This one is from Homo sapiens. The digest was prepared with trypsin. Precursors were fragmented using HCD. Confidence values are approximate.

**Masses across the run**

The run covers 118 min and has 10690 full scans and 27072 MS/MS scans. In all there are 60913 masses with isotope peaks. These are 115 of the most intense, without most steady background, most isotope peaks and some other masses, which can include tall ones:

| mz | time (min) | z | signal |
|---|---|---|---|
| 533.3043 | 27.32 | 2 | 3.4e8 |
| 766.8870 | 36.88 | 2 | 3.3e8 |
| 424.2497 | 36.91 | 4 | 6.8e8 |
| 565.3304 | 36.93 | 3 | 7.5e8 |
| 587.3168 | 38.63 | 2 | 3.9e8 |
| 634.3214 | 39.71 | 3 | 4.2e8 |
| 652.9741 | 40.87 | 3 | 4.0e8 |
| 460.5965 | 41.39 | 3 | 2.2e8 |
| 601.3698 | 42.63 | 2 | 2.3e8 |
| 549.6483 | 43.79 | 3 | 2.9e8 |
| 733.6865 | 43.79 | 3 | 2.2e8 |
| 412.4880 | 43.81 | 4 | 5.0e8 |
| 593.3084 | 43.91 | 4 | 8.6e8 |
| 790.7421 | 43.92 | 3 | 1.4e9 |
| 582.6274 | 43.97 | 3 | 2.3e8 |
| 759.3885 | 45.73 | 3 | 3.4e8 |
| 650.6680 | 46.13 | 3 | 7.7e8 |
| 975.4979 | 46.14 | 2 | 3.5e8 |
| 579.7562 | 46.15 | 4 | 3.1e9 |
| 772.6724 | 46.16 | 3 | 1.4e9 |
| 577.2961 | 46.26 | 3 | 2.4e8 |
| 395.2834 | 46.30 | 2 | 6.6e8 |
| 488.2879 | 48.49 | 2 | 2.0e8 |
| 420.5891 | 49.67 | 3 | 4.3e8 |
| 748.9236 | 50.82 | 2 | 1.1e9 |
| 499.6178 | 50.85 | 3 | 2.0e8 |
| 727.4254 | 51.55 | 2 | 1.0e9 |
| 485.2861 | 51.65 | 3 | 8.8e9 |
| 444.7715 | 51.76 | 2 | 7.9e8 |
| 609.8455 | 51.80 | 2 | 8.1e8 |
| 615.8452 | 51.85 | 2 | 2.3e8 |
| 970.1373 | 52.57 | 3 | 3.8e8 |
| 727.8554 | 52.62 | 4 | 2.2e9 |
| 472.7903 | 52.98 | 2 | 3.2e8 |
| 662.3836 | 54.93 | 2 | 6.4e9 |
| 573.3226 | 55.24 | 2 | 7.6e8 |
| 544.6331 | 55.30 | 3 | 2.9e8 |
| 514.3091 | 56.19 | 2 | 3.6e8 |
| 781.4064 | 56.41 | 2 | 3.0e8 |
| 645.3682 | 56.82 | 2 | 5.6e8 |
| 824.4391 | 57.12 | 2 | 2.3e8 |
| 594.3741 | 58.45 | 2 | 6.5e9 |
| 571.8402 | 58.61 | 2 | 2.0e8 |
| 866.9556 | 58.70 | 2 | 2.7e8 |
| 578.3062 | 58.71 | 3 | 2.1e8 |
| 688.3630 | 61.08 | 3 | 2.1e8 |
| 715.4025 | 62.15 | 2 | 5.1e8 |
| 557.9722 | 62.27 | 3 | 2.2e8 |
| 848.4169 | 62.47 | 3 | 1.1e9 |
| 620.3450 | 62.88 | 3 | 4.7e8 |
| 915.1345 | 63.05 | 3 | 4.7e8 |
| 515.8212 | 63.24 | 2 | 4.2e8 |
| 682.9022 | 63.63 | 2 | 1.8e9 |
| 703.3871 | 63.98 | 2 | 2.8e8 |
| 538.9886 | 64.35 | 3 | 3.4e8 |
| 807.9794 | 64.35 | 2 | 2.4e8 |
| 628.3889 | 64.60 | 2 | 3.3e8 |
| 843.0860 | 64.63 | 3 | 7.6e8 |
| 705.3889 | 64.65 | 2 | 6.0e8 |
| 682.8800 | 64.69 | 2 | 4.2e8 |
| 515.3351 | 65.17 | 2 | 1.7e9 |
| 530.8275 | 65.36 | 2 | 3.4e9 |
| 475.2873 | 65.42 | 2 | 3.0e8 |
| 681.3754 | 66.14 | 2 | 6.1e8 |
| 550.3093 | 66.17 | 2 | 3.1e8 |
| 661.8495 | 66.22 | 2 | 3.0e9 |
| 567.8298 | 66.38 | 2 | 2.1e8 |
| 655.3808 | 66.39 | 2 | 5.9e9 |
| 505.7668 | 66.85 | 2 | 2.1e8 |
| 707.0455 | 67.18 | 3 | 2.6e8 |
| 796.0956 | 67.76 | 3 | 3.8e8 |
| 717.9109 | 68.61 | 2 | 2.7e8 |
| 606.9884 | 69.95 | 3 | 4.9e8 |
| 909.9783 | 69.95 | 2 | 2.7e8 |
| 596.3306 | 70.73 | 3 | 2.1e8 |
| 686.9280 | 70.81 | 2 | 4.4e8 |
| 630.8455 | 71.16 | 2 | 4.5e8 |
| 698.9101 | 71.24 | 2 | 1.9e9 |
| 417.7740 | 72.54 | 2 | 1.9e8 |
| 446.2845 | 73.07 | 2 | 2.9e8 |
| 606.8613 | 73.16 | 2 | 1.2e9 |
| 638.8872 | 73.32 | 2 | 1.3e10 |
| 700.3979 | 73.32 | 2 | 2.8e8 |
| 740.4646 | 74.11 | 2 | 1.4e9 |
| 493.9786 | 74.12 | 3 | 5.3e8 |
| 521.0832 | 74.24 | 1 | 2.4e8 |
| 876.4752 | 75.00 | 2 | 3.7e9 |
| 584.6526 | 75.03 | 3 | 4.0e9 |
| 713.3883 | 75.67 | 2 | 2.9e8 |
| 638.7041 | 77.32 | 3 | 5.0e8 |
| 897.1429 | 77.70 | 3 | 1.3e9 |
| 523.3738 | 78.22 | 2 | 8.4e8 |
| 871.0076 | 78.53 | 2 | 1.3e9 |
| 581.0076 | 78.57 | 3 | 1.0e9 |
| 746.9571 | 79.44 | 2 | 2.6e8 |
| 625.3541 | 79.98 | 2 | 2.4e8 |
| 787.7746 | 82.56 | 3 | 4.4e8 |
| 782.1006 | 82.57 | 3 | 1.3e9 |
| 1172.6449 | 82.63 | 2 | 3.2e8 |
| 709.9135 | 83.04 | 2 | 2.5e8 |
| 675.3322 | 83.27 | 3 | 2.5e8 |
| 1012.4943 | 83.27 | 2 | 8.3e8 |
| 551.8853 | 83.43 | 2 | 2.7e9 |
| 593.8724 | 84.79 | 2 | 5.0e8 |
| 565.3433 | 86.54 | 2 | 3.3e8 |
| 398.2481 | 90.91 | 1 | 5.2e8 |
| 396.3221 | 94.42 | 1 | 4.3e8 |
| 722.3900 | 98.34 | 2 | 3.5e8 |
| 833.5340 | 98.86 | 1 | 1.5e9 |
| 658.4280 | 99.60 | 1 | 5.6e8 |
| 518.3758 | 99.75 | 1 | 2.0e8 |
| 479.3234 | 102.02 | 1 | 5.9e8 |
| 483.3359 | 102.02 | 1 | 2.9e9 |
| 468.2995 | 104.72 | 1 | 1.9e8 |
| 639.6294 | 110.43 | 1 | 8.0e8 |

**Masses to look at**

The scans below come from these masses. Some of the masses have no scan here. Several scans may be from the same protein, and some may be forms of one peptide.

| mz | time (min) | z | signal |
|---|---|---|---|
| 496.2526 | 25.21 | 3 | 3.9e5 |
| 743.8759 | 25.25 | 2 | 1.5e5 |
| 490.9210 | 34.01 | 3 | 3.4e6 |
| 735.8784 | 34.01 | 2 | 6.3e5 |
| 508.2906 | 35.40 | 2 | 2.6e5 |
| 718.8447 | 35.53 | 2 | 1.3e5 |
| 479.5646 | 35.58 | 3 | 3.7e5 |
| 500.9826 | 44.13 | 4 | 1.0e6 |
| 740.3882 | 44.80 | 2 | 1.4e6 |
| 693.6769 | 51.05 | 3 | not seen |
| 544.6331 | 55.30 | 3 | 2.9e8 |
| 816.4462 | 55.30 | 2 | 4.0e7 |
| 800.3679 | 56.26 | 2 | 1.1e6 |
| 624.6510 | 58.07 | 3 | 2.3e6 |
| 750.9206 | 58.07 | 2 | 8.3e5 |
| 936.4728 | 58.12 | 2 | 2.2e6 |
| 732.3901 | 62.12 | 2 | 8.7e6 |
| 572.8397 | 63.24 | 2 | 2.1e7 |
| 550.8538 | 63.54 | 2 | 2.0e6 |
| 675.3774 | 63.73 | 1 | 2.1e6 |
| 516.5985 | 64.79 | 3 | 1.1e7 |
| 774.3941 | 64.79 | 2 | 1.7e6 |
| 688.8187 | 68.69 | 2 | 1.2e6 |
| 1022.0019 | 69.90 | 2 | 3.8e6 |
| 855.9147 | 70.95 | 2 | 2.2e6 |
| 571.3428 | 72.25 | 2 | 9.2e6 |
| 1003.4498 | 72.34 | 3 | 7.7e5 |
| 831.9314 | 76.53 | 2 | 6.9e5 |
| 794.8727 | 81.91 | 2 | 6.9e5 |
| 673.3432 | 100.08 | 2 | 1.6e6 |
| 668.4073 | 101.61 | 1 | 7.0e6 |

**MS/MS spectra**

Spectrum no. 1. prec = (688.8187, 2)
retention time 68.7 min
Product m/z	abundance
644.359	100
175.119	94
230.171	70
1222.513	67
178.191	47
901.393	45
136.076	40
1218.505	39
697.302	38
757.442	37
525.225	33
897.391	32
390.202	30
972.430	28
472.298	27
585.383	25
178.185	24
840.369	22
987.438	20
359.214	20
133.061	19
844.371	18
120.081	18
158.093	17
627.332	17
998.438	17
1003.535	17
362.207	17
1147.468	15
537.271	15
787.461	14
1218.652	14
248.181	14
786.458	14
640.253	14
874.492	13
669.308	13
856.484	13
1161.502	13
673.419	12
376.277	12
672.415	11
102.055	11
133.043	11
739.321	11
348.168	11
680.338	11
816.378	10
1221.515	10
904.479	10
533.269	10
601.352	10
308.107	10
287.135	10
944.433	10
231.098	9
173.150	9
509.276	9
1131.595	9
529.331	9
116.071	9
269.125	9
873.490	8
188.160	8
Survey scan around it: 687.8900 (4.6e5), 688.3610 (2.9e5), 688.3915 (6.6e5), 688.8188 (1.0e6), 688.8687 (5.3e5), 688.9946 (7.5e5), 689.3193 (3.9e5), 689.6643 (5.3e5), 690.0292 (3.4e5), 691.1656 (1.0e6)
First choice: [TMT6plex]-C[Carbamidomethyl]FC[Carbamidomethyl]FGATER
Match probability: 0.99
Peak assignments: 175.12 = y1; 533.27 = y5; 680.34 = y6; 840.37 = y7; 987.44 = y8; 390.20 = b1; 537.27 = b2; 697.30 = b3; 844.37 = b4; 901.39 = b5; 972.43 = b6; 158.09 = y1-NH3; 287.14 = y2-NH3; 362.21 = a1; 509.28 = a2; 669.31 = a3; 816.38 = a4; 944.43 = a6; 102.06 = immonium E; 120.08 = immonium F; 133.04 = immonium C(cam); 230.17 = cleaved tag

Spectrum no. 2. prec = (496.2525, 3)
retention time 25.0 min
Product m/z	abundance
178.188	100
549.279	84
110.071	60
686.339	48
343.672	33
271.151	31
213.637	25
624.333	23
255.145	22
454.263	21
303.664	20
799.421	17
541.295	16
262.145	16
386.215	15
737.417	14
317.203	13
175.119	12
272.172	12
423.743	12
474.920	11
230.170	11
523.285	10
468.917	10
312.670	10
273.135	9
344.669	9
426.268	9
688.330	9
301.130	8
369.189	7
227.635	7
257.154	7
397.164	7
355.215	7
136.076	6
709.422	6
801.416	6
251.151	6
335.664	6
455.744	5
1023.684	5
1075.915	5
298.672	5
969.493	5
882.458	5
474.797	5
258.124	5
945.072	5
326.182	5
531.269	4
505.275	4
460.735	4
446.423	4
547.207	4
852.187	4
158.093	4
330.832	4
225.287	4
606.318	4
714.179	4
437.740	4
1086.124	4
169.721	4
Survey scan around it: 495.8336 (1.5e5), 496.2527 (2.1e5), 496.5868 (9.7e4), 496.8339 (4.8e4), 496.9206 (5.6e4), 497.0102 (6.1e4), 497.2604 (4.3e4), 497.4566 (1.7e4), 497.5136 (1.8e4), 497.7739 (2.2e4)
First choice: [TMT6plex]-SHSM[Oxidation]IHYNPR
Match probability: 0.99
Peak assignments: 175.12 = y1; 272.17 = y2; 386.22 = y3; 549.28 = y4; 686.34 = y5; 343.67 = y5^2; 799.42 = y6; 317.20 = b1; 454.26 = b2; 227.64 = b2^2; 541.30 = b3; 271.15 = b3^2; 688.33 = b4; 344.67 = b4^2; 801.42 = b5; 158.09 = y1-NH3; 255.15 = y2-NH3; 369.19 = y3-NH3; 531.27 = y4-H2O; 882.46 = y7-CH4SO; 969.49 = y8-CH4SO; 523.29 = b3-H2O; 262.15 = b3-H2O^2; 624.33 = b4-CH4SO; 335.66 = b4-H2O^2; 737.42 = b5-CH4SO; 460.74 = b6-H2O^2; 426.27 = a2; 474.92 = precursor-CH4SO^3; 251.15 = internal IH; 273.14 = internal HY-CO; 301.13 = internal HY; 110.07 = immonium H; 136.08 = immonium Y; 230.17 = cleaved tag

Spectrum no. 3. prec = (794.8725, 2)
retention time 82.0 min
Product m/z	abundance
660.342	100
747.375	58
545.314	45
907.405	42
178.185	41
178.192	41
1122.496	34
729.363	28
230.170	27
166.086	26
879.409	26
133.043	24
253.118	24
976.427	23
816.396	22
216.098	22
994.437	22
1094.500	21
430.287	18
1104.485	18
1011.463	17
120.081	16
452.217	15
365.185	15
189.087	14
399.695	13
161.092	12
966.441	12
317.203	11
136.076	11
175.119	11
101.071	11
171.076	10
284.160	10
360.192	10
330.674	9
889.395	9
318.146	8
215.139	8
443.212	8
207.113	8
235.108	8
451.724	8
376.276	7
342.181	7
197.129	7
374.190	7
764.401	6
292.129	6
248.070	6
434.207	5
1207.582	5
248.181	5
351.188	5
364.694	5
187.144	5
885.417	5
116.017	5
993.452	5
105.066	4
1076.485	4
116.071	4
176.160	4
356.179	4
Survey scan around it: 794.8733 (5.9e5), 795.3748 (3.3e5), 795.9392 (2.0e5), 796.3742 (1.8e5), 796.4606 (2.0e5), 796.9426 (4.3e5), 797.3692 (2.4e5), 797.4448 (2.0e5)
First choice: [TMT6plex]-SLDDSC[Carbamidomethyl]SQLTSF
Match probability: 0.99
Peak assignments: 166.09 = y1; 253.12 = y2; 317.20 = b1; 430.29 = b2; 545.31 = b3; 660.34 = b4; 747.38 = b5; 907.41 = b6; 994.44 = b7; 1122.50 = b8; 235.11 = y2-H2O; 729.36 = b5-H2O; 889.40 = b6-H2O; 976.43 = b7-H2O; 1104.49 = b8-H2O; 879.41 = a6; 966.44 = a7; 1094.50 = a8; 161.09 = internal TS-CO; 171.08 = internal TS-H2O; 187.14 = internal LT-CO; 189.09 = internal TS; 197.13 = internal LT-H2O; 215.14 = internal LT; 216.10 = internal SQ; 248.07 = internal SC[Carbamidomethyl]; 101.07 = immonium Q; 120.08 = immonium F; 133.04 = immonium C(cam); 230.17 = cleaved tag

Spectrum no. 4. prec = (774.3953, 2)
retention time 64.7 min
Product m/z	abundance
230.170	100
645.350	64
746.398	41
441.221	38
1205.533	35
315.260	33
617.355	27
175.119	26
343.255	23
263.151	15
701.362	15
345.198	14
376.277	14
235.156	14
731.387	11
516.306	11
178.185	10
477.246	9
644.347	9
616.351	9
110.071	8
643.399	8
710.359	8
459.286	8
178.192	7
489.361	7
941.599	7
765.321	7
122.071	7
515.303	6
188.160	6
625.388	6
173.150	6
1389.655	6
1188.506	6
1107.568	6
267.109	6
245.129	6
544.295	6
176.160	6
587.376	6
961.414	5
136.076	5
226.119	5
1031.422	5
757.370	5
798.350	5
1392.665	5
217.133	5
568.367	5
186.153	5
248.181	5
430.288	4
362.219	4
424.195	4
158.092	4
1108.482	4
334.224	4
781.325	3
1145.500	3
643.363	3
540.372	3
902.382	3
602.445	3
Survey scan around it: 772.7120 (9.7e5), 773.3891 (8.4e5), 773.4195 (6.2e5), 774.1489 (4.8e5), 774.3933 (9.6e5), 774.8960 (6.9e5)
First choice: [TMT6plex]-LPFYNQDHER
Match probability: 0.99
Peak assignments: 175.12 = y1; 441.22 = y3; 798.35 = y6; 961.41 = y7; 1108.48 = y8; 1205.53 = y9; 343.26 = b1; 587.38 = b3; 1107.57 = b7; 158.09 = y1-NH3; 424.20 = y3-NH3; 781.33 = y6-NH3; 1188.51 = y9-NH3; 315.26 = a1; 765.32 = internal PFYNQD; 110.07 = immonium H; 136.08 = immonium Y; 230.17 = cleaved tag

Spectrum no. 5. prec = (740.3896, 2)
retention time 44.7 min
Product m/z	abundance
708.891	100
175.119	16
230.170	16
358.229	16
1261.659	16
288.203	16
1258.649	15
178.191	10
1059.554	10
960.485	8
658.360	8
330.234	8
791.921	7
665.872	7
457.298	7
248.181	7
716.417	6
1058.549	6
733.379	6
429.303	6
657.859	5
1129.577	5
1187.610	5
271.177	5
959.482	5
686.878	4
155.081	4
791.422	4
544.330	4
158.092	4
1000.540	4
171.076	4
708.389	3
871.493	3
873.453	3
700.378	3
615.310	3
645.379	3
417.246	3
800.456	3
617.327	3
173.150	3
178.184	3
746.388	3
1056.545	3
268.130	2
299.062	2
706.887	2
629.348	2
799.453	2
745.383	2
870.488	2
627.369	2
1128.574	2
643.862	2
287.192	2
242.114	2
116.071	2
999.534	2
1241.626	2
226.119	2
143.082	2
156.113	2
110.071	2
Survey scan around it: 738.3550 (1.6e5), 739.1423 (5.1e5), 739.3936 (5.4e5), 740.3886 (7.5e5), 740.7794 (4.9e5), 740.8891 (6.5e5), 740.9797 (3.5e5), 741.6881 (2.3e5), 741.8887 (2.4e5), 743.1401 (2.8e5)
First choice: [TMT6plex]-QVSTAM[Oxidation]AEEIR
Match probability: 0.99
Peak assignments: 175.12 = y1; 288.20 = y2; 417.25 = y3; 617.33 = y5; 358.23 = b1; 457.30 = b2; 544.33 = b3; 645.38 = b4; 716.42 = b5; 158.09 = y1-NH3; 271.18 = y2-NH3; 959.48 = y9-CH4SO; 1058.55 = y10-CH4SO; 627.37 = b4-H2O; 799.45 = b6-CH4SO; 870.49 = b7-CH4SO; 999.53 = b8-CH4SO; 1128.57 = b9-CH4SO; 330.23 = a1; 429.30 = a2; 708.39 = precursor-CH4SO^2; 230.17 = cleaved tag

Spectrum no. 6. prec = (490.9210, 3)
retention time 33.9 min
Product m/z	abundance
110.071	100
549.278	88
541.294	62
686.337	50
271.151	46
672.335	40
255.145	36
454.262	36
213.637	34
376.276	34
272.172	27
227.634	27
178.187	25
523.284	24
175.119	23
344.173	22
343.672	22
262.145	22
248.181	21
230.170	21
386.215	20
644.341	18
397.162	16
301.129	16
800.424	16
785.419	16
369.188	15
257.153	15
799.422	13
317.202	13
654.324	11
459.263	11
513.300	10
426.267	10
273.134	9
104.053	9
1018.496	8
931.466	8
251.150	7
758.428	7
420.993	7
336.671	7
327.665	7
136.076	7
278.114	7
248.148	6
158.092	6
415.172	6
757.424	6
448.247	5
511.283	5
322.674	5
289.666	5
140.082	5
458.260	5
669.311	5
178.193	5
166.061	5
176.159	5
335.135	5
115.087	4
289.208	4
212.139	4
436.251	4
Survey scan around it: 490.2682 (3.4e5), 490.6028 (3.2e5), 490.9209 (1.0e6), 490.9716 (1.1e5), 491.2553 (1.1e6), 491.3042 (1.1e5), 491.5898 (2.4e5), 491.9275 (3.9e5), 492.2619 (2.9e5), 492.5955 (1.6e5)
Compared with scan 2, this peptide measures about 15.99 Da lighter. Recurring here: that scan's b3^2, y1, y2, y3, y4, y5, y5^2 and y6. Moved by the same mass, divided by the ion's charge: that scan's b4 to 672.34, b4^2 to 336.67, b5 to 785.42.
First choice: [TMT6plex]-SHSMIHYNPR
Match probability: 0.99
Peak assignments: 175.12 = y1; 272.17 = y2; 386.22 = y3; 549.28 = y4; 686.34 = y5; 343.67 = y5^2; 799.42 = y6; 317.20 = b1; 454.26 = b2; 227.63 = b2^2; 541.29 = b3; 271.15 = b3^2; 672.34 = b4; 336.67 = b4^2; 785.42 = b5; 158.09 = y1-NH3; 255.15 = y2-NH3; 369.19 = y3-NH3; 669.31 = y5-NH3; 436.25 = b2-H2O; 523.28 = b3-H2O; 262.15 = b3-H2O^2; 654.32 = b4-H2O; 327.67 = b4-H2O^2; 289.21 = a1; 426.27 = a2; 513.30 = a3; 644.34 = a4; 757.42 = a5; 251.15 = internal IH; 273.13 = internal HY-CO; 278.11 = internal YN; 301.13 = internal HY; 415.17 = internal HYN; 104.05 = immonium M; 110.07 = immonium H; 136.08 = immonium Y; 230.17 = cleaved tag

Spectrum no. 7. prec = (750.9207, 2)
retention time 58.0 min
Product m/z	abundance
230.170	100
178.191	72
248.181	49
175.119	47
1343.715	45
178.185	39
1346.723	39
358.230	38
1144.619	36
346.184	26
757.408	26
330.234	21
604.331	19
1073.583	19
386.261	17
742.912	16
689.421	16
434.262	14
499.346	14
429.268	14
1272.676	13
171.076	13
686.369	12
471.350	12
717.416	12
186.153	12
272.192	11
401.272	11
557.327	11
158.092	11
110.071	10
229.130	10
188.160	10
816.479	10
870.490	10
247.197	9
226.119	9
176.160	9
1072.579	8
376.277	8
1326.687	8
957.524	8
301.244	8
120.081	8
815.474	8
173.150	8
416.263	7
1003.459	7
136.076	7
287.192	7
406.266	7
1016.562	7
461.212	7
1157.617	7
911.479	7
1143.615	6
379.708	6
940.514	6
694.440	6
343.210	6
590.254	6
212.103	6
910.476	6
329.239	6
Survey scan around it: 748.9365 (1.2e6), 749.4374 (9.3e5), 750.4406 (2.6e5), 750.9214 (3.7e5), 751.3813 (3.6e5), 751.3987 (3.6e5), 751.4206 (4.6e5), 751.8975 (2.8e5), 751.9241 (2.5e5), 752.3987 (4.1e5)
First choice: [TMT6plex]-QAGAEALSQAVAR
Match probability: 0.99
Peak assignments: 175.12 = y1; 416.26 = y4; 815.47 = y8; 1072.58 = y11; 1143.62 = y12; 358.23 = b1; 429.27 = b2; 557.33 = b4; 686.37 = b5; 757.41 = b6; 870.49 = b7; 957.52 = b8; 158.09 = y1-NH3; 229.13 = y2-NH3; 330.23 = a1; 401.27 = a2; 230.17 = cleaved tag

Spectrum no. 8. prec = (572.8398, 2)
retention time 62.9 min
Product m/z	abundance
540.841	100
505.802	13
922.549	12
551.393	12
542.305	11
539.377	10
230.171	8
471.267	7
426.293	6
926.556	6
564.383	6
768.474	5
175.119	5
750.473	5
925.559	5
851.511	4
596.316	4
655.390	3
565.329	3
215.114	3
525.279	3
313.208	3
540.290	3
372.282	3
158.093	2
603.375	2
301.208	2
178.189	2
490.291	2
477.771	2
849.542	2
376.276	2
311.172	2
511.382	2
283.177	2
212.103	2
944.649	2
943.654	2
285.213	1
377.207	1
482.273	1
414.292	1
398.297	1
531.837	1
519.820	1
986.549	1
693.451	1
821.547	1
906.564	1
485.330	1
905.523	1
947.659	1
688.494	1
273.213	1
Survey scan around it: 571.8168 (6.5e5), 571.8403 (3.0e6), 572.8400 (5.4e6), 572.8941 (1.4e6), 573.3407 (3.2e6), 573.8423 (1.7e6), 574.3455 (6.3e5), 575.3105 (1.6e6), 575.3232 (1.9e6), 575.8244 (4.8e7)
First choice: [TMT6plex]-M[Oxidation]LLPGGVGR
Match probability: 0.90
Peak assignments: 175.12 = y1; 542.31 = y6; 655.39 = y7; 768.47 = y8; 377.21 = b1; 490.29 = b2; 603.38 = b3; 158.09 = y1-NH3; 215.11 = y2-NH3; 525.28 = y6-NH3; 426.29 = b2-CH4SO; 539.38 = b3-CH4SO; 693.45 = b5-CH4SO; 750.47 = b6-CH4SO; 849.54 = b7-CH4SO; 906.56 = b8-CH4SO; 540.84 = precursor-CH4SO^2; 230.17 = cleaved tag

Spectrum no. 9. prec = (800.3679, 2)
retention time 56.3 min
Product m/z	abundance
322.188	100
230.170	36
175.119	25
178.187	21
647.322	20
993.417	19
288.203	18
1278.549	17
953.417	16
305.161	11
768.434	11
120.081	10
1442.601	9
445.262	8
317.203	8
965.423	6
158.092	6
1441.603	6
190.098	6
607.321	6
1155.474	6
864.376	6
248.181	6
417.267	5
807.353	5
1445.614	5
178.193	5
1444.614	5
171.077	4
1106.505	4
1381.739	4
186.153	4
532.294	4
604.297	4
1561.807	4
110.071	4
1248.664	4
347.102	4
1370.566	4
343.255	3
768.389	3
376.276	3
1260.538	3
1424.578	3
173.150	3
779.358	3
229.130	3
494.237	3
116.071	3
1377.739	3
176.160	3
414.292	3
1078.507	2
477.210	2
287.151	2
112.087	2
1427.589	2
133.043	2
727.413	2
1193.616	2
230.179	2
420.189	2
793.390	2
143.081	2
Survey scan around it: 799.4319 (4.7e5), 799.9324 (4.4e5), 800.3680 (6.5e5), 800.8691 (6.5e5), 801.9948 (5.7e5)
First choice: [TMT6plex]-SQSDC[Carbamidomethyl]GELGDFR
Match probability: 0.99
Peak assignments: 175.12 = y1; 322.19 = y2; 494.24 = y4; 607.32 = y5; 793.39 = y7; 953.42 = y8; 477.21 = y8^2; 1155.47 = y10; 317.20 = b1; 445.26 = b2; 532.29 = b3; 647.32 = b4; 807.35 = b5; 864.38 = b6; 993.42 = b7; 1106.51 = b8; 1278.55 = b10; 158.09 = y1-NH3; 305.16 = y2-NH3; 420.19 = y3-NH3; 1260.54 = b10-H2O; 417.27 = a2; 779.36 = a5; 965.42 = a7; 1078.51 = a8; 347.10 = internal C[Carbamidomethyl]GE; 112.09 = immonium R-NH3; 120.08 = immonium F; 133.04 = immonium C(cam); 230.17 = cleaved tag

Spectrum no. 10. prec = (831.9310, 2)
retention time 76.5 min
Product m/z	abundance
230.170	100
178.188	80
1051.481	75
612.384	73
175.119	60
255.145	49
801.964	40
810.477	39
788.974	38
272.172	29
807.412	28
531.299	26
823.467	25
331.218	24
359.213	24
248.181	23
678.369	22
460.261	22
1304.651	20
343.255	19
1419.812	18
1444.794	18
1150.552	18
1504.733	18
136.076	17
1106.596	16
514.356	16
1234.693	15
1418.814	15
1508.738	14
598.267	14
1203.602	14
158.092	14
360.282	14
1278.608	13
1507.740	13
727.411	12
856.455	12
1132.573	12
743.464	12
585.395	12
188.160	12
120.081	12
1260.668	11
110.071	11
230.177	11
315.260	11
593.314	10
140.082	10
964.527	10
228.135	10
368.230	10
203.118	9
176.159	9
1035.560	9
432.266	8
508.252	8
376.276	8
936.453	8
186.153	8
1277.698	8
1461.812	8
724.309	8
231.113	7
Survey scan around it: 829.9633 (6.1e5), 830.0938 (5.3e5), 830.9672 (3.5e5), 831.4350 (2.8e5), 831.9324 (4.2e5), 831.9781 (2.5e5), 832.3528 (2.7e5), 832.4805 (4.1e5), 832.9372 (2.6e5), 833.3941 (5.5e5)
First choice: [TMT6plex]-ETAFEEDVQLPR
Match probability: 0.99
Peak assignments: 175.12 = y1; 272.17 = y2; 612.38 = y5; 727.41 = y6; 856.46 = y7; 1132.57 = y9; 1203.60 = y10; 1304.65 = y11; 359.21 = b1; 460.26 = b2; 531.30 = b3; 678.37 = b4; 807.41 = b5; 936.45 = b6; 1051.48 = b7; 1150.55 = b8; 1278.61 = b9; 158.09 = y1-NH3; 255.15 = y2-NH3; 368.23 = y3-NH3; 331.22 = a1; 432.27 = a2; 228.14 = internal VQ; 120.08 = immonium F; 230.17 = cleaved tag

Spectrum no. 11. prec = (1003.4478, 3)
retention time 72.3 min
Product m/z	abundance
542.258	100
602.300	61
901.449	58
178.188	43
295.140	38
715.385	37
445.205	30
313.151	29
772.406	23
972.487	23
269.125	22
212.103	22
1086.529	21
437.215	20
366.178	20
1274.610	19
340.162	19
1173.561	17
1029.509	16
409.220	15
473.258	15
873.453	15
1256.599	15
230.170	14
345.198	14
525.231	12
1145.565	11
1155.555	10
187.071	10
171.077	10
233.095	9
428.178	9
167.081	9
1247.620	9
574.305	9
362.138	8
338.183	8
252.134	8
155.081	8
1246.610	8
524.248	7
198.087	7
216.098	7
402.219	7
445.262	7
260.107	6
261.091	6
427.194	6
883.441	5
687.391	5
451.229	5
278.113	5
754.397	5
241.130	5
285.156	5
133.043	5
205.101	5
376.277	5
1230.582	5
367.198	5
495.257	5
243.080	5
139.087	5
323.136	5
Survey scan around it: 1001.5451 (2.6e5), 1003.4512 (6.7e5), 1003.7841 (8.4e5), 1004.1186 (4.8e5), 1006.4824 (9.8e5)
First choice: [TMT6plex]-DGAELGEAGGSTPNTVTMEMQC[Carbamidomethyl]PPGNAS at M+1
Match probability: 0.95
Peak assignments: 445.21 = y5; 542.26 = y6; 345.20 = b1; 402.22 = b2; 473.26 = b3; 602.30 = b4; 715.39 = b5; 772.41 = b6; 901.45 = b7; 972.49 = b8; 1029.51 = b9; 1086.53 = b10; 1173.56 = b11; 1274.61 = b12; 427.19 = y5-H2O; 428.18 = y5-NH3; 524.25 = y6-H2O; 525.23 = y6-NH3; 754.40 = b6-H2O; 883.44 = b7-H2O; 1155.56 = b11-H2O; 1256.60 = b12-H2O; 445.26 = a3; 574.31 = a4; 687.39 = a5; 873.45 = a7; 1145.57 = a11; 1246.61 = a12; 155.08 = internal PG; 187.07 = internal GE; 198.09 = internal NT-H2O; 205.10 = internal TM-CO; 212.10 = internal PN; 216.10 = internal NT; 233.10 = internal TM; 243.08 = internal ME-H2O; 252.13 = internal PPG; 260.11 = internal MQ; 261.09 = internal ME; 269.13 = internal PGN; 295.14 = internal TPN-H2O; 313.15 = internal TPN; 340.16 = internal PGNA; 362.14 = internal TME; 366.18 = internal PPGN; 437.22 = internal PPGNA; 133.04 = immonium C(cam); 230.17 = cleaved tag; 1247.62 = a12 isotope

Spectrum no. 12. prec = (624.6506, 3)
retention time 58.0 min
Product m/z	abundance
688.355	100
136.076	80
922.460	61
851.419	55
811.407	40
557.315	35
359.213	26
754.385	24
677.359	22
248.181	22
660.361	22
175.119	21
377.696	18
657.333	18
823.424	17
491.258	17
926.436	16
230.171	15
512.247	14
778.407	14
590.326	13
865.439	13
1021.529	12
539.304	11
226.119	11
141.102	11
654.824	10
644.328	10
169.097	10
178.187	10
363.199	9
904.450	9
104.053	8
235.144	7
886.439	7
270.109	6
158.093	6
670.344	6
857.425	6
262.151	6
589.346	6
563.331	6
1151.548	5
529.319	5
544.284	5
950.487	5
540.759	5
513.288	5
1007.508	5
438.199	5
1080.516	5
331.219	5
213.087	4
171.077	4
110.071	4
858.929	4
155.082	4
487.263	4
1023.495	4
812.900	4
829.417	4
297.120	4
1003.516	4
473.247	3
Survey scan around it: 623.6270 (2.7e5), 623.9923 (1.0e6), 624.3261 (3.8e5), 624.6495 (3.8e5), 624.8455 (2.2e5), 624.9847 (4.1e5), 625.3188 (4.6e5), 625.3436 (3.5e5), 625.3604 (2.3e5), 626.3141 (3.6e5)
First choice: [TMT6plex]-EPTMYVGSTSVQTSR
Match probability: 0.99
Peak assignments: 175.12 = y1; 262.15 = y2; 363.20 = y3; 491.26 = y4; 590.33 = y5; 677.36 = y6; 778.41 = y7; 865.44 = y8; 922.46 = y9; 1021.53 = y10; 359.21 = b1; 557.32 = b3; 688.36 = b4; 851.42 = b5; 950.49 = b6; 1007.51 = b7; 158.09 = y1-NH3; 473.25 = y4-H2O; 904.45 = y9-H2O; 1003.52 = y10-H2O; 539.30 = b3-H2O; 670.34 = b4-H2O; 331.22 = a1; 529.32 = a3; 660.36 = a4; 823.42 = a5; 104.05 = immonium M; 136.08 = immonium Y; 230.17 = cleaved tag

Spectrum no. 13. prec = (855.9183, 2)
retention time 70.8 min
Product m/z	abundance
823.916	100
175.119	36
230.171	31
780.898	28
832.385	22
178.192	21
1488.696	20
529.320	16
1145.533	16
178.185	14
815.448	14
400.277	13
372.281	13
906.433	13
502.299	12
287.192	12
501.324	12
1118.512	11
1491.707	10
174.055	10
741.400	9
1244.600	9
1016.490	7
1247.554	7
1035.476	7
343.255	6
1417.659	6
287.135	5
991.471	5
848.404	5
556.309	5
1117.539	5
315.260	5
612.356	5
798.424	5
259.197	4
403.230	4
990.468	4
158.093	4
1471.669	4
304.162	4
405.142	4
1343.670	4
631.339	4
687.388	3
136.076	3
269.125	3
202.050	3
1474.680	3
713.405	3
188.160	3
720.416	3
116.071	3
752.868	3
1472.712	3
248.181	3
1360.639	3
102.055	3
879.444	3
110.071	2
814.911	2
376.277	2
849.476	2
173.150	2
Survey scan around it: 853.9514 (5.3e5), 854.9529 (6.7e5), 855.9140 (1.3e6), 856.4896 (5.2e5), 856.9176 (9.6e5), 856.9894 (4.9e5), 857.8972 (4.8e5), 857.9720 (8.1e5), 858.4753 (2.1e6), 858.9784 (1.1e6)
First choice: [TMT6plex]-GLEM[Oxidation]EGW[Dioxidation]EVVER
Match probability: 0.90
Peak assignments: 175.12 = y1; 304.16 = y2; 403.23 = y3; 502.30 = y4; 631.34 = y5; 906.43 = y7; 1035.48 = y8; 287.19 = b1; 400.28 = b2; 529.32 = b3; 158.09 = y1-NH3; 287.14 = y2-NH3; 832.39 = y6-NH3; 1118.51 = y9-CH4SO; 1247.55 = y10-CH4SO; 1360.64 = y11-CH4SO; 612.36 = b4-CH4SO; 741.40 = b5-CH4SO; 798.42 = b6-CH4SO; 1016.49 = b7-CH4SO; 1145.53 = b8-CH4SO; 1244.60 = b9-CH4SO; 1343.67 = b10-CH4SO; 1472.71 = b11-CH4SO; 259.20 = a1; 372.28 = a2; 501.32 = a3; 823.92 = precursor-CH4SO^2; 405.14 = internal EGW[Dioxidation]; 102.06 = immonium E; 230.17 = cleaved tag

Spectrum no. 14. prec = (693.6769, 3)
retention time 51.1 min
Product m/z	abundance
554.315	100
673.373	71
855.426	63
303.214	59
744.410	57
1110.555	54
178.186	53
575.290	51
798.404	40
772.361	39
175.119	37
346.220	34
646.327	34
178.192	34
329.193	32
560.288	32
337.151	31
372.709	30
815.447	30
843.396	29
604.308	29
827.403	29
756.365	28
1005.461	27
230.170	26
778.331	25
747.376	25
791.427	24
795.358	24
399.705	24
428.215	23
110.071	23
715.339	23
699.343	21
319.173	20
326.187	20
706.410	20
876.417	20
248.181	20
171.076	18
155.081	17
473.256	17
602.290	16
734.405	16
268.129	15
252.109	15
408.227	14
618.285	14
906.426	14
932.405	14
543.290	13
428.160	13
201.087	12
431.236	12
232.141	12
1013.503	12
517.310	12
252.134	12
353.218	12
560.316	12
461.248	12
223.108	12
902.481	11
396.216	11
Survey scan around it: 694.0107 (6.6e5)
First choice: no peptide assigned

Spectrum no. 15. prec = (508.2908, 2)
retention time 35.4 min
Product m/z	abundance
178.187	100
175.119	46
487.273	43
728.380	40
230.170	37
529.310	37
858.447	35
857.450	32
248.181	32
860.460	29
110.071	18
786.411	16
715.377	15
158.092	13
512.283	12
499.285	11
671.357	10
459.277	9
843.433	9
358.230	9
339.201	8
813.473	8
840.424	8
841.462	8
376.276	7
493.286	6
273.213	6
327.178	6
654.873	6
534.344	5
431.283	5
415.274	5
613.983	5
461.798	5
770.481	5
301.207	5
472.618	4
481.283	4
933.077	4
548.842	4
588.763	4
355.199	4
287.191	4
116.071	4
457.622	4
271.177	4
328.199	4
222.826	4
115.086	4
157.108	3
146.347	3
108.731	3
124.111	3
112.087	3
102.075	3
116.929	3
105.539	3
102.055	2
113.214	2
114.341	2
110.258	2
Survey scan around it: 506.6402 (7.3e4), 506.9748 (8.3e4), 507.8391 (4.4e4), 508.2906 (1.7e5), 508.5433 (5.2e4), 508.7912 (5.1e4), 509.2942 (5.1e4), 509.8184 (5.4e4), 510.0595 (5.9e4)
First choice: [TMT6plex]-AGEPSGLR
Match probability: 0.95
Peak assignments: 175.12 = y1; 529.31 = y5; 715.38 = y7; 301.21 = b1; 358.23 = b2; 487.27 = b3; 671.36 = b5; 728.38 = b6; 841.46 = b7; 157.11 = y1-H2O; 158.09 = y1-NH3; 271.18 = y2-NH3; 328.20 = y3-NH3; 512.28 = y5-NH3; 273.21 = a1; 459.28 = a3; 813.47 = a7; 499.29 = precursor-H2O^2; 355.20 = internal PSGL; 102.06 = immonium E; 112.09 = immonium R-NH3; 230.17 = cleaved tag

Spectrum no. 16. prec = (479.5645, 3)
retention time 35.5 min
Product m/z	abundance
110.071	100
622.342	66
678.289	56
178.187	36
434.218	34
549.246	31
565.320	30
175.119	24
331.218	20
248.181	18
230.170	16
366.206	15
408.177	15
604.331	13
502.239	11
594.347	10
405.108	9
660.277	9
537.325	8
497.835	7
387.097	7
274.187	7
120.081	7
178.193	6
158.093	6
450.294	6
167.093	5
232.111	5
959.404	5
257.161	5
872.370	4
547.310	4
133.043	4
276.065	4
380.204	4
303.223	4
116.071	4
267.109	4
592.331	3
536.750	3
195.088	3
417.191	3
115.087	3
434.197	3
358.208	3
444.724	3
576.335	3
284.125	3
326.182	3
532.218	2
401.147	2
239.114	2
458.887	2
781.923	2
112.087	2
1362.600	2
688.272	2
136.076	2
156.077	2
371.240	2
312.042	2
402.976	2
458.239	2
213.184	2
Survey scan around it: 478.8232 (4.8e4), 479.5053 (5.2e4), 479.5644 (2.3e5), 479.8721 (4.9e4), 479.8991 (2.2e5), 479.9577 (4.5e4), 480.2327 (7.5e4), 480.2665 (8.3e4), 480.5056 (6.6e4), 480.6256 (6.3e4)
First choice: [TMT6plex]-TFSGHEDC[Carbamidomethyl]VR
Match probability: 0.99
Peak assignments: 175.12 = y1; 274.19 = y2; 434.22 = y3; 549.25 = y4; 678.29 = y5; 408.18 = y6^2; 872.37 = y7; 959.40 = y8; 331.22 = b1; 565.32 = b3; 622.34 = b4; 380.20 = b5^2; 444.72 = b6^2; 502.24 = b7^2; 158.09 = y1-NH3; 257.16 = y2-NH3; 417.19 = y3-NH3; 532.22 = y4-NH3; 660.28 = y5-H2O; 547.31 = b3-H2O; 604.33 = b4-H2O; 303.22 = a1; 450.29 = a2; 537.33 = a3; 594.35 = a4; 167.09 = internal GH-CO; 195.09 = internal GH; 239.11 = internal HE-CO; 267.11 = internal HE; 276.07 = internal DC[Carbamidomethyl]; 387.10 = internal EDC[Carbamidomethyl]-H2O; 405.11 = internal EDC[Carbamidomethyl]; 110.07 = immonium H; 112.09 = immonium R-NH3; 120.08 = immonium F; 133.04 = immonium C(cam); 230.17 = cleaved tag

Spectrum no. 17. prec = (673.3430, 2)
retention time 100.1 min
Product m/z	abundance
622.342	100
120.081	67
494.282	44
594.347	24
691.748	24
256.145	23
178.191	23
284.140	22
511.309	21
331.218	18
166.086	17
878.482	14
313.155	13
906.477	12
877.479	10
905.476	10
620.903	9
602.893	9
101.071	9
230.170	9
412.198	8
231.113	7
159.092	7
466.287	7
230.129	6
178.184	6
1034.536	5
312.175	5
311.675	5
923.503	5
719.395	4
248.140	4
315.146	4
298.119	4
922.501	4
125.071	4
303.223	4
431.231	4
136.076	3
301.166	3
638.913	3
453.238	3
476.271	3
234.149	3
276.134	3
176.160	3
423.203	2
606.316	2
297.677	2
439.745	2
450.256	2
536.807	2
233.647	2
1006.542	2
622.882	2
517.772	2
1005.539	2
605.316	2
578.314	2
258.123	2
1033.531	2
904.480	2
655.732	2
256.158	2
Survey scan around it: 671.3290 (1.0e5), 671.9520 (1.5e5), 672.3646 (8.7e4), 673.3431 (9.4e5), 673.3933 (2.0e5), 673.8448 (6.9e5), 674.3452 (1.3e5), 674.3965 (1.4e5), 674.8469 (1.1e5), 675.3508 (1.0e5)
First choice: [TMT6plex]-TYQPWQFF
Match probability: 0.99
Peak assignments: 166.09 = y1; 313.16 = y2; 331.22 = b1; 494.28 = b2; 622.34 = b3; 719.40 = b4; 905.48 = b5; 1033.53 = b6; 423.20 = y3-H2O; 476.27 = b2-H2O; 605.32 = b3-NH3; 303.22 = a1; 466.29 = a2; 594.35 = a3; 877.48 = a5; 1005.54 = a6; 248.14 = internal QF-CO; 256.15 = internal PW-CO; 276.13 = internal QF; 284.14 = internal PW; 315.15 = internal WQ; 412.20 = internal QPW; 101.07 = immonium Q; 120.08 = immonium F; 136.08 = immonium Y; 159.09 = immonium W; 230.17 = cleaved tag; 1006.54 = a6 isotope

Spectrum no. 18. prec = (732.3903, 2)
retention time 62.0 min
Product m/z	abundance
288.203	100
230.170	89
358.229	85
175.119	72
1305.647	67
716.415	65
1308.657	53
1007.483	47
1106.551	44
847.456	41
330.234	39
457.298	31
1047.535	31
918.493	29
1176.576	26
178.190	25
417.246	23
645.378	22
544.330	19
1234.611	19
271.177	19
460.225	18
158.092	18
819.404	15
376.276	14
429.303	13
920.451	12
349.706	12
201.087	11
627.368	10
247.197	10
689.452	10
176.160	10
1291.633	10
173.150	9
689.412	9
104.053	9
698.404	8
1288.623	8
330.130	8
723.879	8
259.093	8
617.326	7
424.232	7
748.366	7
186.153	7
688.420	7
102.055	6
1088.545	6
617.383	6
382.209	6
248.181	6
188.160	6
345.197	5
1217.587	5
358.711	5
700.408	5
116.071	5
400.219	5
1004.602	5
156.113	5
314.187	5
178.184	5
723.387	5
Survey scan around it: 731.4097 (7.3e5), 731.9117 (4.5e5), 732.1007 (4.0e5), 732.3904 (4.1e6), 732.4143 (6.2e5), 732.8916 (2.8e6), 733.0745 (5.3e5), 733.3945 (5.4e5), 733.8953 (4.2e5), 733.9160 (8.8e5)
Compared with scan 5, the neutral mass is about 16.00 Da lighter. Recurring here: that scan's b2, b3, b4, b5, y1, y2, y3 and y5.
First choice: [TMT6plex]-QVSTAMAEEIR
Match probability: 0.99
Peak assignments: 175.12 = y1; 288.20 = y2; 417.25 = y3; 617.33 = y5; 748.37 = y6; 819.40 = y7; 920.45 = y8; 1007.48 = y9; 1106.55 = y10; 358.23 = b1; 457.30 = b2; 544.33 = b3; 645.38 = b4; 716.42 = b5; 847.46 = b6; 918.49 = b7; 1047.54 = b8; 1176.58 = b9; 158.09 = y1-NH3; 271.18 = y2-NH3; 400.22 = y3-NH3; 1088.55 = y10-H2O; 627.37 = b4-H2O; 698.40 = b5-H2O; 330.23 = a1; 429.30 = a2; 617.38 = a4; 688.42 = a5; 723.39 = precursor-H2O^2; 723.88 = precursor-NH3^2; 201.09 = internal AE; 259.09 = internal EE; 330.13 = internal AEE; 102.06 = immonium E; 104.05 = immonium M; 230.17 = cleaved tag

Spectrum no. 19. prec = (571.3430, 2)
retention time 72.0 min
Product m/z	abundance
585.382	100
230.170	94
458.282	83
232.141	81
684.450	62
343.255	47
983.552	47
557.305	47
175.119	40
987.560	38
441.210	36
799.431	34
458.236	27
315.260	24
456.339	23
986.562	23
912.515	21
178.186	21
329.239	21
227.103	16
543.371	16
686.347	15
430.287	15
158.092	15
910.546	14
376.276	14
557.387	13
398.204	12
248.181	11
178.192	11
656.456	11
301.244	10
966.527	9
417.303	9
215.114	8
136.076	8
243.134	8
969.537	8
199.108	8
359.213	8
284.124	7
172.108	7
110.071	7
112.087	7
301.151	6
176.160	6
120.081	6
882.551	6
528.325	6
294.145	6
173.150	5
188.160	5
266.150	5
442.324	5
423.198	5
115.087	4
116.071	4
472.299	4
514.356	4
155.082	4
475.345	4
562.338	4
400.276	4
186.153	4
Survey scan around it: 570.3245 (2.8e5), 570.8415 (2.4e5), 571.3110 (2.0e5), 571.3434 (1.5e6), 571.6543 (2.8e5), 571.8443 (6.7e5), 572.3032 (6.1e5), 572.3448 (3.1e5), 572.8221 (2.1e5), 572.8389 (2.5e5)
First choice: [TMT6plex]-LLEVPEGR
Match probability: 0.95
Other candidates: [TMT6plex]-ILEVPEGR (0.05)
Peak assignments (best match): 175.12 = y1; 232.14 = y2; 458.24 = y4; 557.31 = y5; 686.35 = y6; 799.43 = y7; 343.26 = b1; 456.34 = b2; 585.38 = b3; 684.45 = b4; 910.55 = b6; 158.09 = y1-NH3; 215.11 = y2-NH3; 441.21 = y4-NH3; 315.26 = a1; 557.39 = a3; 656.46 = a4; 882.55 = a6; 562.34 = precursor-H2O^2; 199.11 = internal PE-CO; 227.10 = internal PE; 243.13 = internal LE; 284.12 = internal PEG; 112.09 = immonium R-NH3; 230.17 = cleaved tag

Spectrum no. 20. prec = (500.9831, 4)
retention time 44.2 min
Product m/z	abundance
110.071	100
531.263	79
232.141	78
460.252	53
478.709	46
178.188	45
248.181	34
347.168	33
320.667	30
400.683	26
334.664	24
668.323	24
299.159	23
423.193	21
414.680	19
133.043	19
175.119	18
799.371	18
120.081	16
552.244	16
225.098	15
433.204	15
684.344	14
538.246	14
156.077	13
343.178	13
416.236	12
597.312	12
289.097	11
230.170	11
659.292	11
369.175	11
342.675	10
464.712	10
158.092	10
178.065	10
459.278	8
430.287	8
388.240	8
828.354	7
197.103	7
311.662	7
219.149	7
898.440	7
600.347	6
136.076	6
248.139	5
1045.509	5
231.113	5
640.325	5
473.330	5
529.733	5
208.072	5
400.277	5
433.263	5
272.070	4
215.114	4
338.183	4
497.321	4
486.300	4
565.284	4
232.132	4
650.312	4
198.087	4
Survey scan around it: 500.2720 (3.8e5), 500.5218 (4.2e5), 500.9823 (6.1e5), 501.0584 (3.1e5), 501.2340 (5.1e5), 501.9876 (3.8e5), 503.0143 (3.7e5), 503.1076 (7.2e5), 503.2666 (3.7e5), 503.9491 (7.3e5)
First choice: [TMT6plex]-GEDHC[Carbamidomethyl]QFVDSHLDGR
Match probability: 0.99
Peak assignments: 175.12 = y1; 232.14 = y2; 347.17 = y3; 460.25 = y4; 597.31 = y5; 299.16 = y5^2; 684.34 = y6; 342.68 = y6^2; 799.37 = y7; 898.44 = y8; 1045.51 = y9; 416.24 = b2; 531.26 = b3; 668.32 = b4; 334.66 = b4^2; 828.35 = b5; 414.68 = b5^2; 478.71 = b6^2; 552.24 = b7^2; 659.29 = b9^2; 158.09 = y1-NH3; 215.11 = y2-NH3; 650.31 = b4-H2O; 388.24 = a2; 640.33 = a4; 197.10 = internal SH-CO; 225.10 = internal SH; 289.10 = internal C[Carbamidomethyl]Q; 338.18 = internal SHL; 110.07 = immonium H; 120.08 = immonium F; 133.04 = immonium C(cam); 230.17 = cleaved tag

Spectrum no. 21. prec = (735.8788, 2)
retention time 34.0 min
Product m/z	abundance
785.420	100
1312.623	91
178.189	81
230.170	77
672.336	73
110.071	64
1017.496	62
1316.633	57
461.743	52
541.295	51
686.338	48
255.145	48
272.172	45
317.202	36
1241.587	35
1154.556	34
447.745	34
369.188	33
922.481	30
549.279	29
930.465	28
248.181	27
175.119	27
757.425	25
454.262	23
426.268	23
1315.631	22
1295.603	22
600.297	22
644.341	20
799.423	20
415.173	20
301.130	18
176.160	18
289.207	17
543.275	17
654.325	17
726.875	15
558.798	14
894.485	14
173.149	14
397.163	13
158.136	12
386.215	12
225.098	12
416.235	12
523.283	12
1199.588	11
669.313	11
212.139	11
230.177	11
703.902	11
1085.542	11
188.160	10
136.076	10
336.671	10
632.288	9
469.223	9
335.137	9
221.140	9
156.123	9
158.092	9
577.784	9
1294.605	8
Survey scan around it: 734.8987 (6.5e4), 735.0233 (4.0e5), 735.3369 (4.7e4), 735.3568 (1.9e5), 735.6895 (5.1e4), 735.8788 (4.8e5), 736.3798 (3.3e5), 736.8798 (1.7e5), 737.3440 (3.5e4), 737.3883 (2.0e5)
Same neutral mass as scan 6, in a different charge state and at about the same time. Recurring here: scan 6's b4, b5, y1, y2, y3, y4, y5 and y6.
First choice: [TMT6plex]-SHSMIHYNPR
Match probability: 0.99
Peak assignments: 175.12 = y1; 272.17 = y2; 386.22 = y3; 549.28 = y4; 686.34 = y5; 799.42 = y6; 930.47 = y7; 1017.50 = y8; 1154.56 = y9; 577.78 = y9^2; 317.20 = b1; 454.26 = b2; 541.30 = b3; 672.34 = b4; 785.42 = b5; 922.48 = b6; 461.74 = b6^2; 1085.54 = b7; 543.28 = b7^2; 1199.59 = b8; 600.30 = b8^2; 158.09 = y1-NH3; 255.15 = y2-NH3; 369.19 = y3-NH3; 669.31 = y5-NH3; 523.28 = b3-H2O; 654.33 = b4-H2O; 289.21 = a1; 426.27 = a2; 644.34 = a4; 757.43 = a5; 894.49 = a6; 726.88 = precursor-H2O^2; 225.10 = internal HS; 301.13 = internal HY; 415.17 = internal HYN; 469.22 = internal HSMI; 110.07 = immonium H; 136.08 = immonium Y; 230.17 = cleaved tag

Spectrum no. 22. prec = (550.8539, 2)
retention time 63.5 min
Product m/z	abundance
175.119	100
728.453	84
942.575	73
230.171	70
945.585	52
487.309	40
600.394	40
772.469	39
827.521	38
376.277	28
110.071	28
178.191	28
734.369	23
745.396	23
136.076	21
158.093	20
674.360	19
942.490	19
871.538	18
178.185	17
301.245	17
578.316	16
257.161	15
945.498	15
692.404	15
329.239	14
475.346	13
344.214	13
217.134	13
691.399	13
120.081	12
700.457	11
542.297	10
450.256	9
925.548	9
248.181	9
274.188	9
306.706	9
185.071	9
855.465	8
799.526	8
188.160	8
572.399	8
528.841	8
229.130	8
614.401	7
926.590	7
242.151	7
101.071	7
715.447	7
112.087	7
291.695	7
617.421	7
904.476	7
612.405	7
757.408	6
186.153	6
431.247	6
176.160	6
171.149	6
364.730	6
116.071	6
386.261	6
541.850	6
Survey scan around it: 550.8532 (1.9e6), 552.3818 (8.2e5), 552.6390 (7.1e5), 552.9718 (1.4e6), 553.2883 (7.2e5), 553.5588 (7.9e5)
First choice: [TMT6plex]-VGTLQVVR
Match probability: 0.99
Peak assignments: 175.12 = y1; 274.19 = y2; 614.40 = y5; 715.45 = y6; 772.47 = y7; 329.24 = b1; 386.26 = b2; 487.31 = b3; 600.39 = b4; 728.45 = b5; 827.52 = b6; 926.59 = b7; 158.09 = y1-NH3; 257.16 = y2-NH3; 301.25 = a1; 572.40 = a4; 700.46 = a5; 799.53 = a6; 541.85 = precursor-H2O^2; 101.07 = immonium Q; 112.09 = immonium R-NH3; 230.17 = cleaved tag

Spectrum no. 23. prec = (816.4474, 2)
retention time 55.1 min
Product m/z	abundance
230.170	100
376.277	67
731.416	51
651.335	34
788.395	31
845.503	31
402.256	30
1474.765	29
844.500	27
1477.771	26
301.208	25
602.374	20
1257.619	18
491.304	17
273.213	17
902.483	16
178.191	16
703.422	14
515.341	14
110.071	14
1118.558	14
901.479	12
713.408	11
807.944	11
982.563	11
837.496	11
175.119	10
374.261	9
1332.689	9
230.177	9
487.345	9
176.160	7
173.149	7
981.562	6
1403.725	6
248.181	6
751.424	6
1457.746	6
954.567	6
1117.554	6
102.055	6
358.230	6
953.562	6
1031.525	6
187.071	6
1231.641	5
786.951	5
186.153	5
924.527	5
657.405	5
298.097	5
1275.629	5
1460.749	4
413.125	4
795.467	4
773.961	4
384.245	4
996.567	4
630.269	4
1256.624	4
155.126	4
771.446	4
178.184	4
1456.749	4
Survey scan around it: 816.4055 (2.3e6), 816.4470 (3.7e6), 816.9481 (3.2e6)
First choice: [TMT6plex]-ATLSELHC[Carbamidomethyl]DK[TMT6plex]
Match probability: 0.99
Peak assignments: 376.28 = y1; 491.30 = y2; 651.34 = y3; 788.40 = y4; 901.48 = y5; 1117.55 = y7; 301.21 = b1; 402.26 = b2; 515.34 = b3; 602.37 = b4; 731.42 = b5; 844.50 = b6; 981.56 = b7; 1256.62 = b9; 384.25 = b2-H2O; 713.41 = b5-H2O; 273.21 = a1; 374.26 = a2; 487.35 = a3; 703.42 = a5; 953.56 = a7; 298.10 = internal HC[Carbamidomethyl]; 413.13 = internal HC[Carbamidomethyl]D; 102.06 = immonium E; 110.07 = immonium H; 230.17 = cleaved tag; 954.57 = a7 isotope

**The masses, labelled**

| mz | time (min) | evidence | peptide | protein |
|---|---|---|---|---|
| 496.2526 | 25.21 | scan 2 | [TMT6plex]-SHSM[Oxidation]IHYNPR | OLFML1 |
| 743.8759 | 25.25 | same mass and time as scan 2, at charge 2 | [TMT6plex]-SHSM[Oxidation]IHYNPR | OLFML1 |
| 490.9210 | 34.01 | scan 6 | [TMT6plex]-SHSMIHYNPR | OLFML1 |
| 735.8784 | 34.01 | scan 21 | [TMT6plex]-SHSMIHYNPR | OLFML1 |
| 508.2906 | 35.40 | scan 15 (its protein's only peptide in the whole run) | [TMT6plex]-AGEPSGLR | COPZ2 (rests on one peptide) |
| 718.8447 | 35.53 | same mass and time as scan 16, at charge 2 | [TMT6plex]-TFSGHEDC[Carbamidomethyl]VR | PLAA |
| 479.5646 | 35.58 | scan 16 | [TMT6plex]-TFSGHEDC[Carbamidomethyl]VR | PLAA |
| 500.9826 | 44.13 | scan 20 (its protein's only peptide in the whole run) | [TMT6plex]-GEDHC[Carbamidomethyl]QFVDSHLDGR | FNDC1 (rests on one peptide) |
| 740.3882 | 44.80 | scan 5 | [TMT6plex]-QVSTAM[Oxidation]AEEIR | MFN2 |
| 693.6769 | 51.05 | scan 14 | unlabelled | - |
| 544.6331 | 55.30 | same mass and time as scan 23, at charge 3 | [TMT6plex]-ATLSELHC[Carbamidomethyl]DK[TMT6plex] | HBB (or a close relative) |
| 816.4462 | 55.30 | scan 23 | [TMT6plex]-ATLSELHC[Carbamidomethyl]DK[TMT6plex] | HBB (or a close relative) |
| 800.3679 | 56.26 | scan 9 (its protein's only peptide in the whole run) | [TMT6plex]-SQSDC[Carbamidomethyl]GELGDFR | RCSD1 (rests on one peptide) |
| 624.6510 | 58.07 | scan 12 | [TMT6plex]-EPTMYVGSTSVQTSR | C1S |
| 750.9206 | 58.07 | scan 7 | [TMT6plex]-QAGAEALSQAVAR | GCN1 |
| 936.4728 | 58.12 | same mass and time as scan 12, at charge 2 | [TMT6plex]-EPTMYVGSTSVQTSR | C1S |
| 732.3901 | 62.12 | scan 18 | [TMT6plex]-QVSTAMAEEIR | MFN2 |
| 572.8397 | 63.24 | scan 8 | [TMT6plex]-M[Oxidation]LLPGGVGR | OLFML1 |
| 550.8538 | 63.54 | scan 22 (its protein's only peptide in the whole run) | [TMT6plex]-VGTLQVVR | MROH1 (rests on one peptide) |
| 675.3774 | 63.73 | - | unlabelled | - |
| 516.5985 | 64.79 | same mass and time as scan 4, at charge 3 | [TMT6plex]-LPFYNQDHER | AKT2 |
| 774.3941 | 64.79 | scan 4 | [TMT6plex]-LPFYNQDHER | AKT2 |
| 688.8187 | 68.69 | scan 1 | [TMT6plex]-C[Carbamidomethyl]FC[Carbamidomethyl]FGATER | LAMA5 |
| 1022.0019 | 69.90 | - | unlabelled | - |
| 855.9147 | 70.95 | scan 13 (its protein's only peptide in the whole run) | [TMT6plex]-GLEM[Oxidation]EGW[Dioxidation]EVVER | DNAJC11 (rests on one peptide) |
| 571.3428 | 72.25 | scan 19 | [TMT6plex]-LLEVPEGR | C1S (or a close relative) |
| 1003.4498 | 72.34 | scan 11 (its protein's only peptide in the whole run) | [TMT6plex]-DGAELGEAGGSTPNTVTMEMQC[Carbamidomethyl]PPGNAS at M+1 | MRGPRF (rests on one peptide) |
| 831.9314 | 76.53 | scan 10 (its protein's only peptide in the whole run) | [TMT6plex]-ETAFEEDVQLPR | GPRC5B (rests on one peptide) |
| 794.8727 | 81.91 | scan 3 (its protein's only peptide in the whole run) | [TMT6plex]-SLDDSC[Carbamidomethyl]SQLTSF | GYS1 (rests on one peptide) |
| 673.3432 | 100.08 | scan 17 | [TMT6plex]-TYQPWQFF | LAMA5 |
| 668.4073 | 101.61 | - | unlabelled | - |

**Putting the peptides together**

- Scans 1 and 17: 2 peptides of Laminin subunit alpha-5 (LAMA5, O15230). These scans cover residues 181-188 and 1628-1636 of its 3695 residues.
- Scans 2, 6, 8 and 21: 2 peptides of Olfactomedin-like protein 1 (OLFML1, Q6UWY5). These scans cover residues 250-258 and 367-376 of its 402 residues.
- Scans 12 and 19: 2 peptides of Complement C1s subcomponent (C1S, P09871). These scans cover residues 482-496 and 516-523 of its 688 residues. 1 of the peptides could also come from a close relative.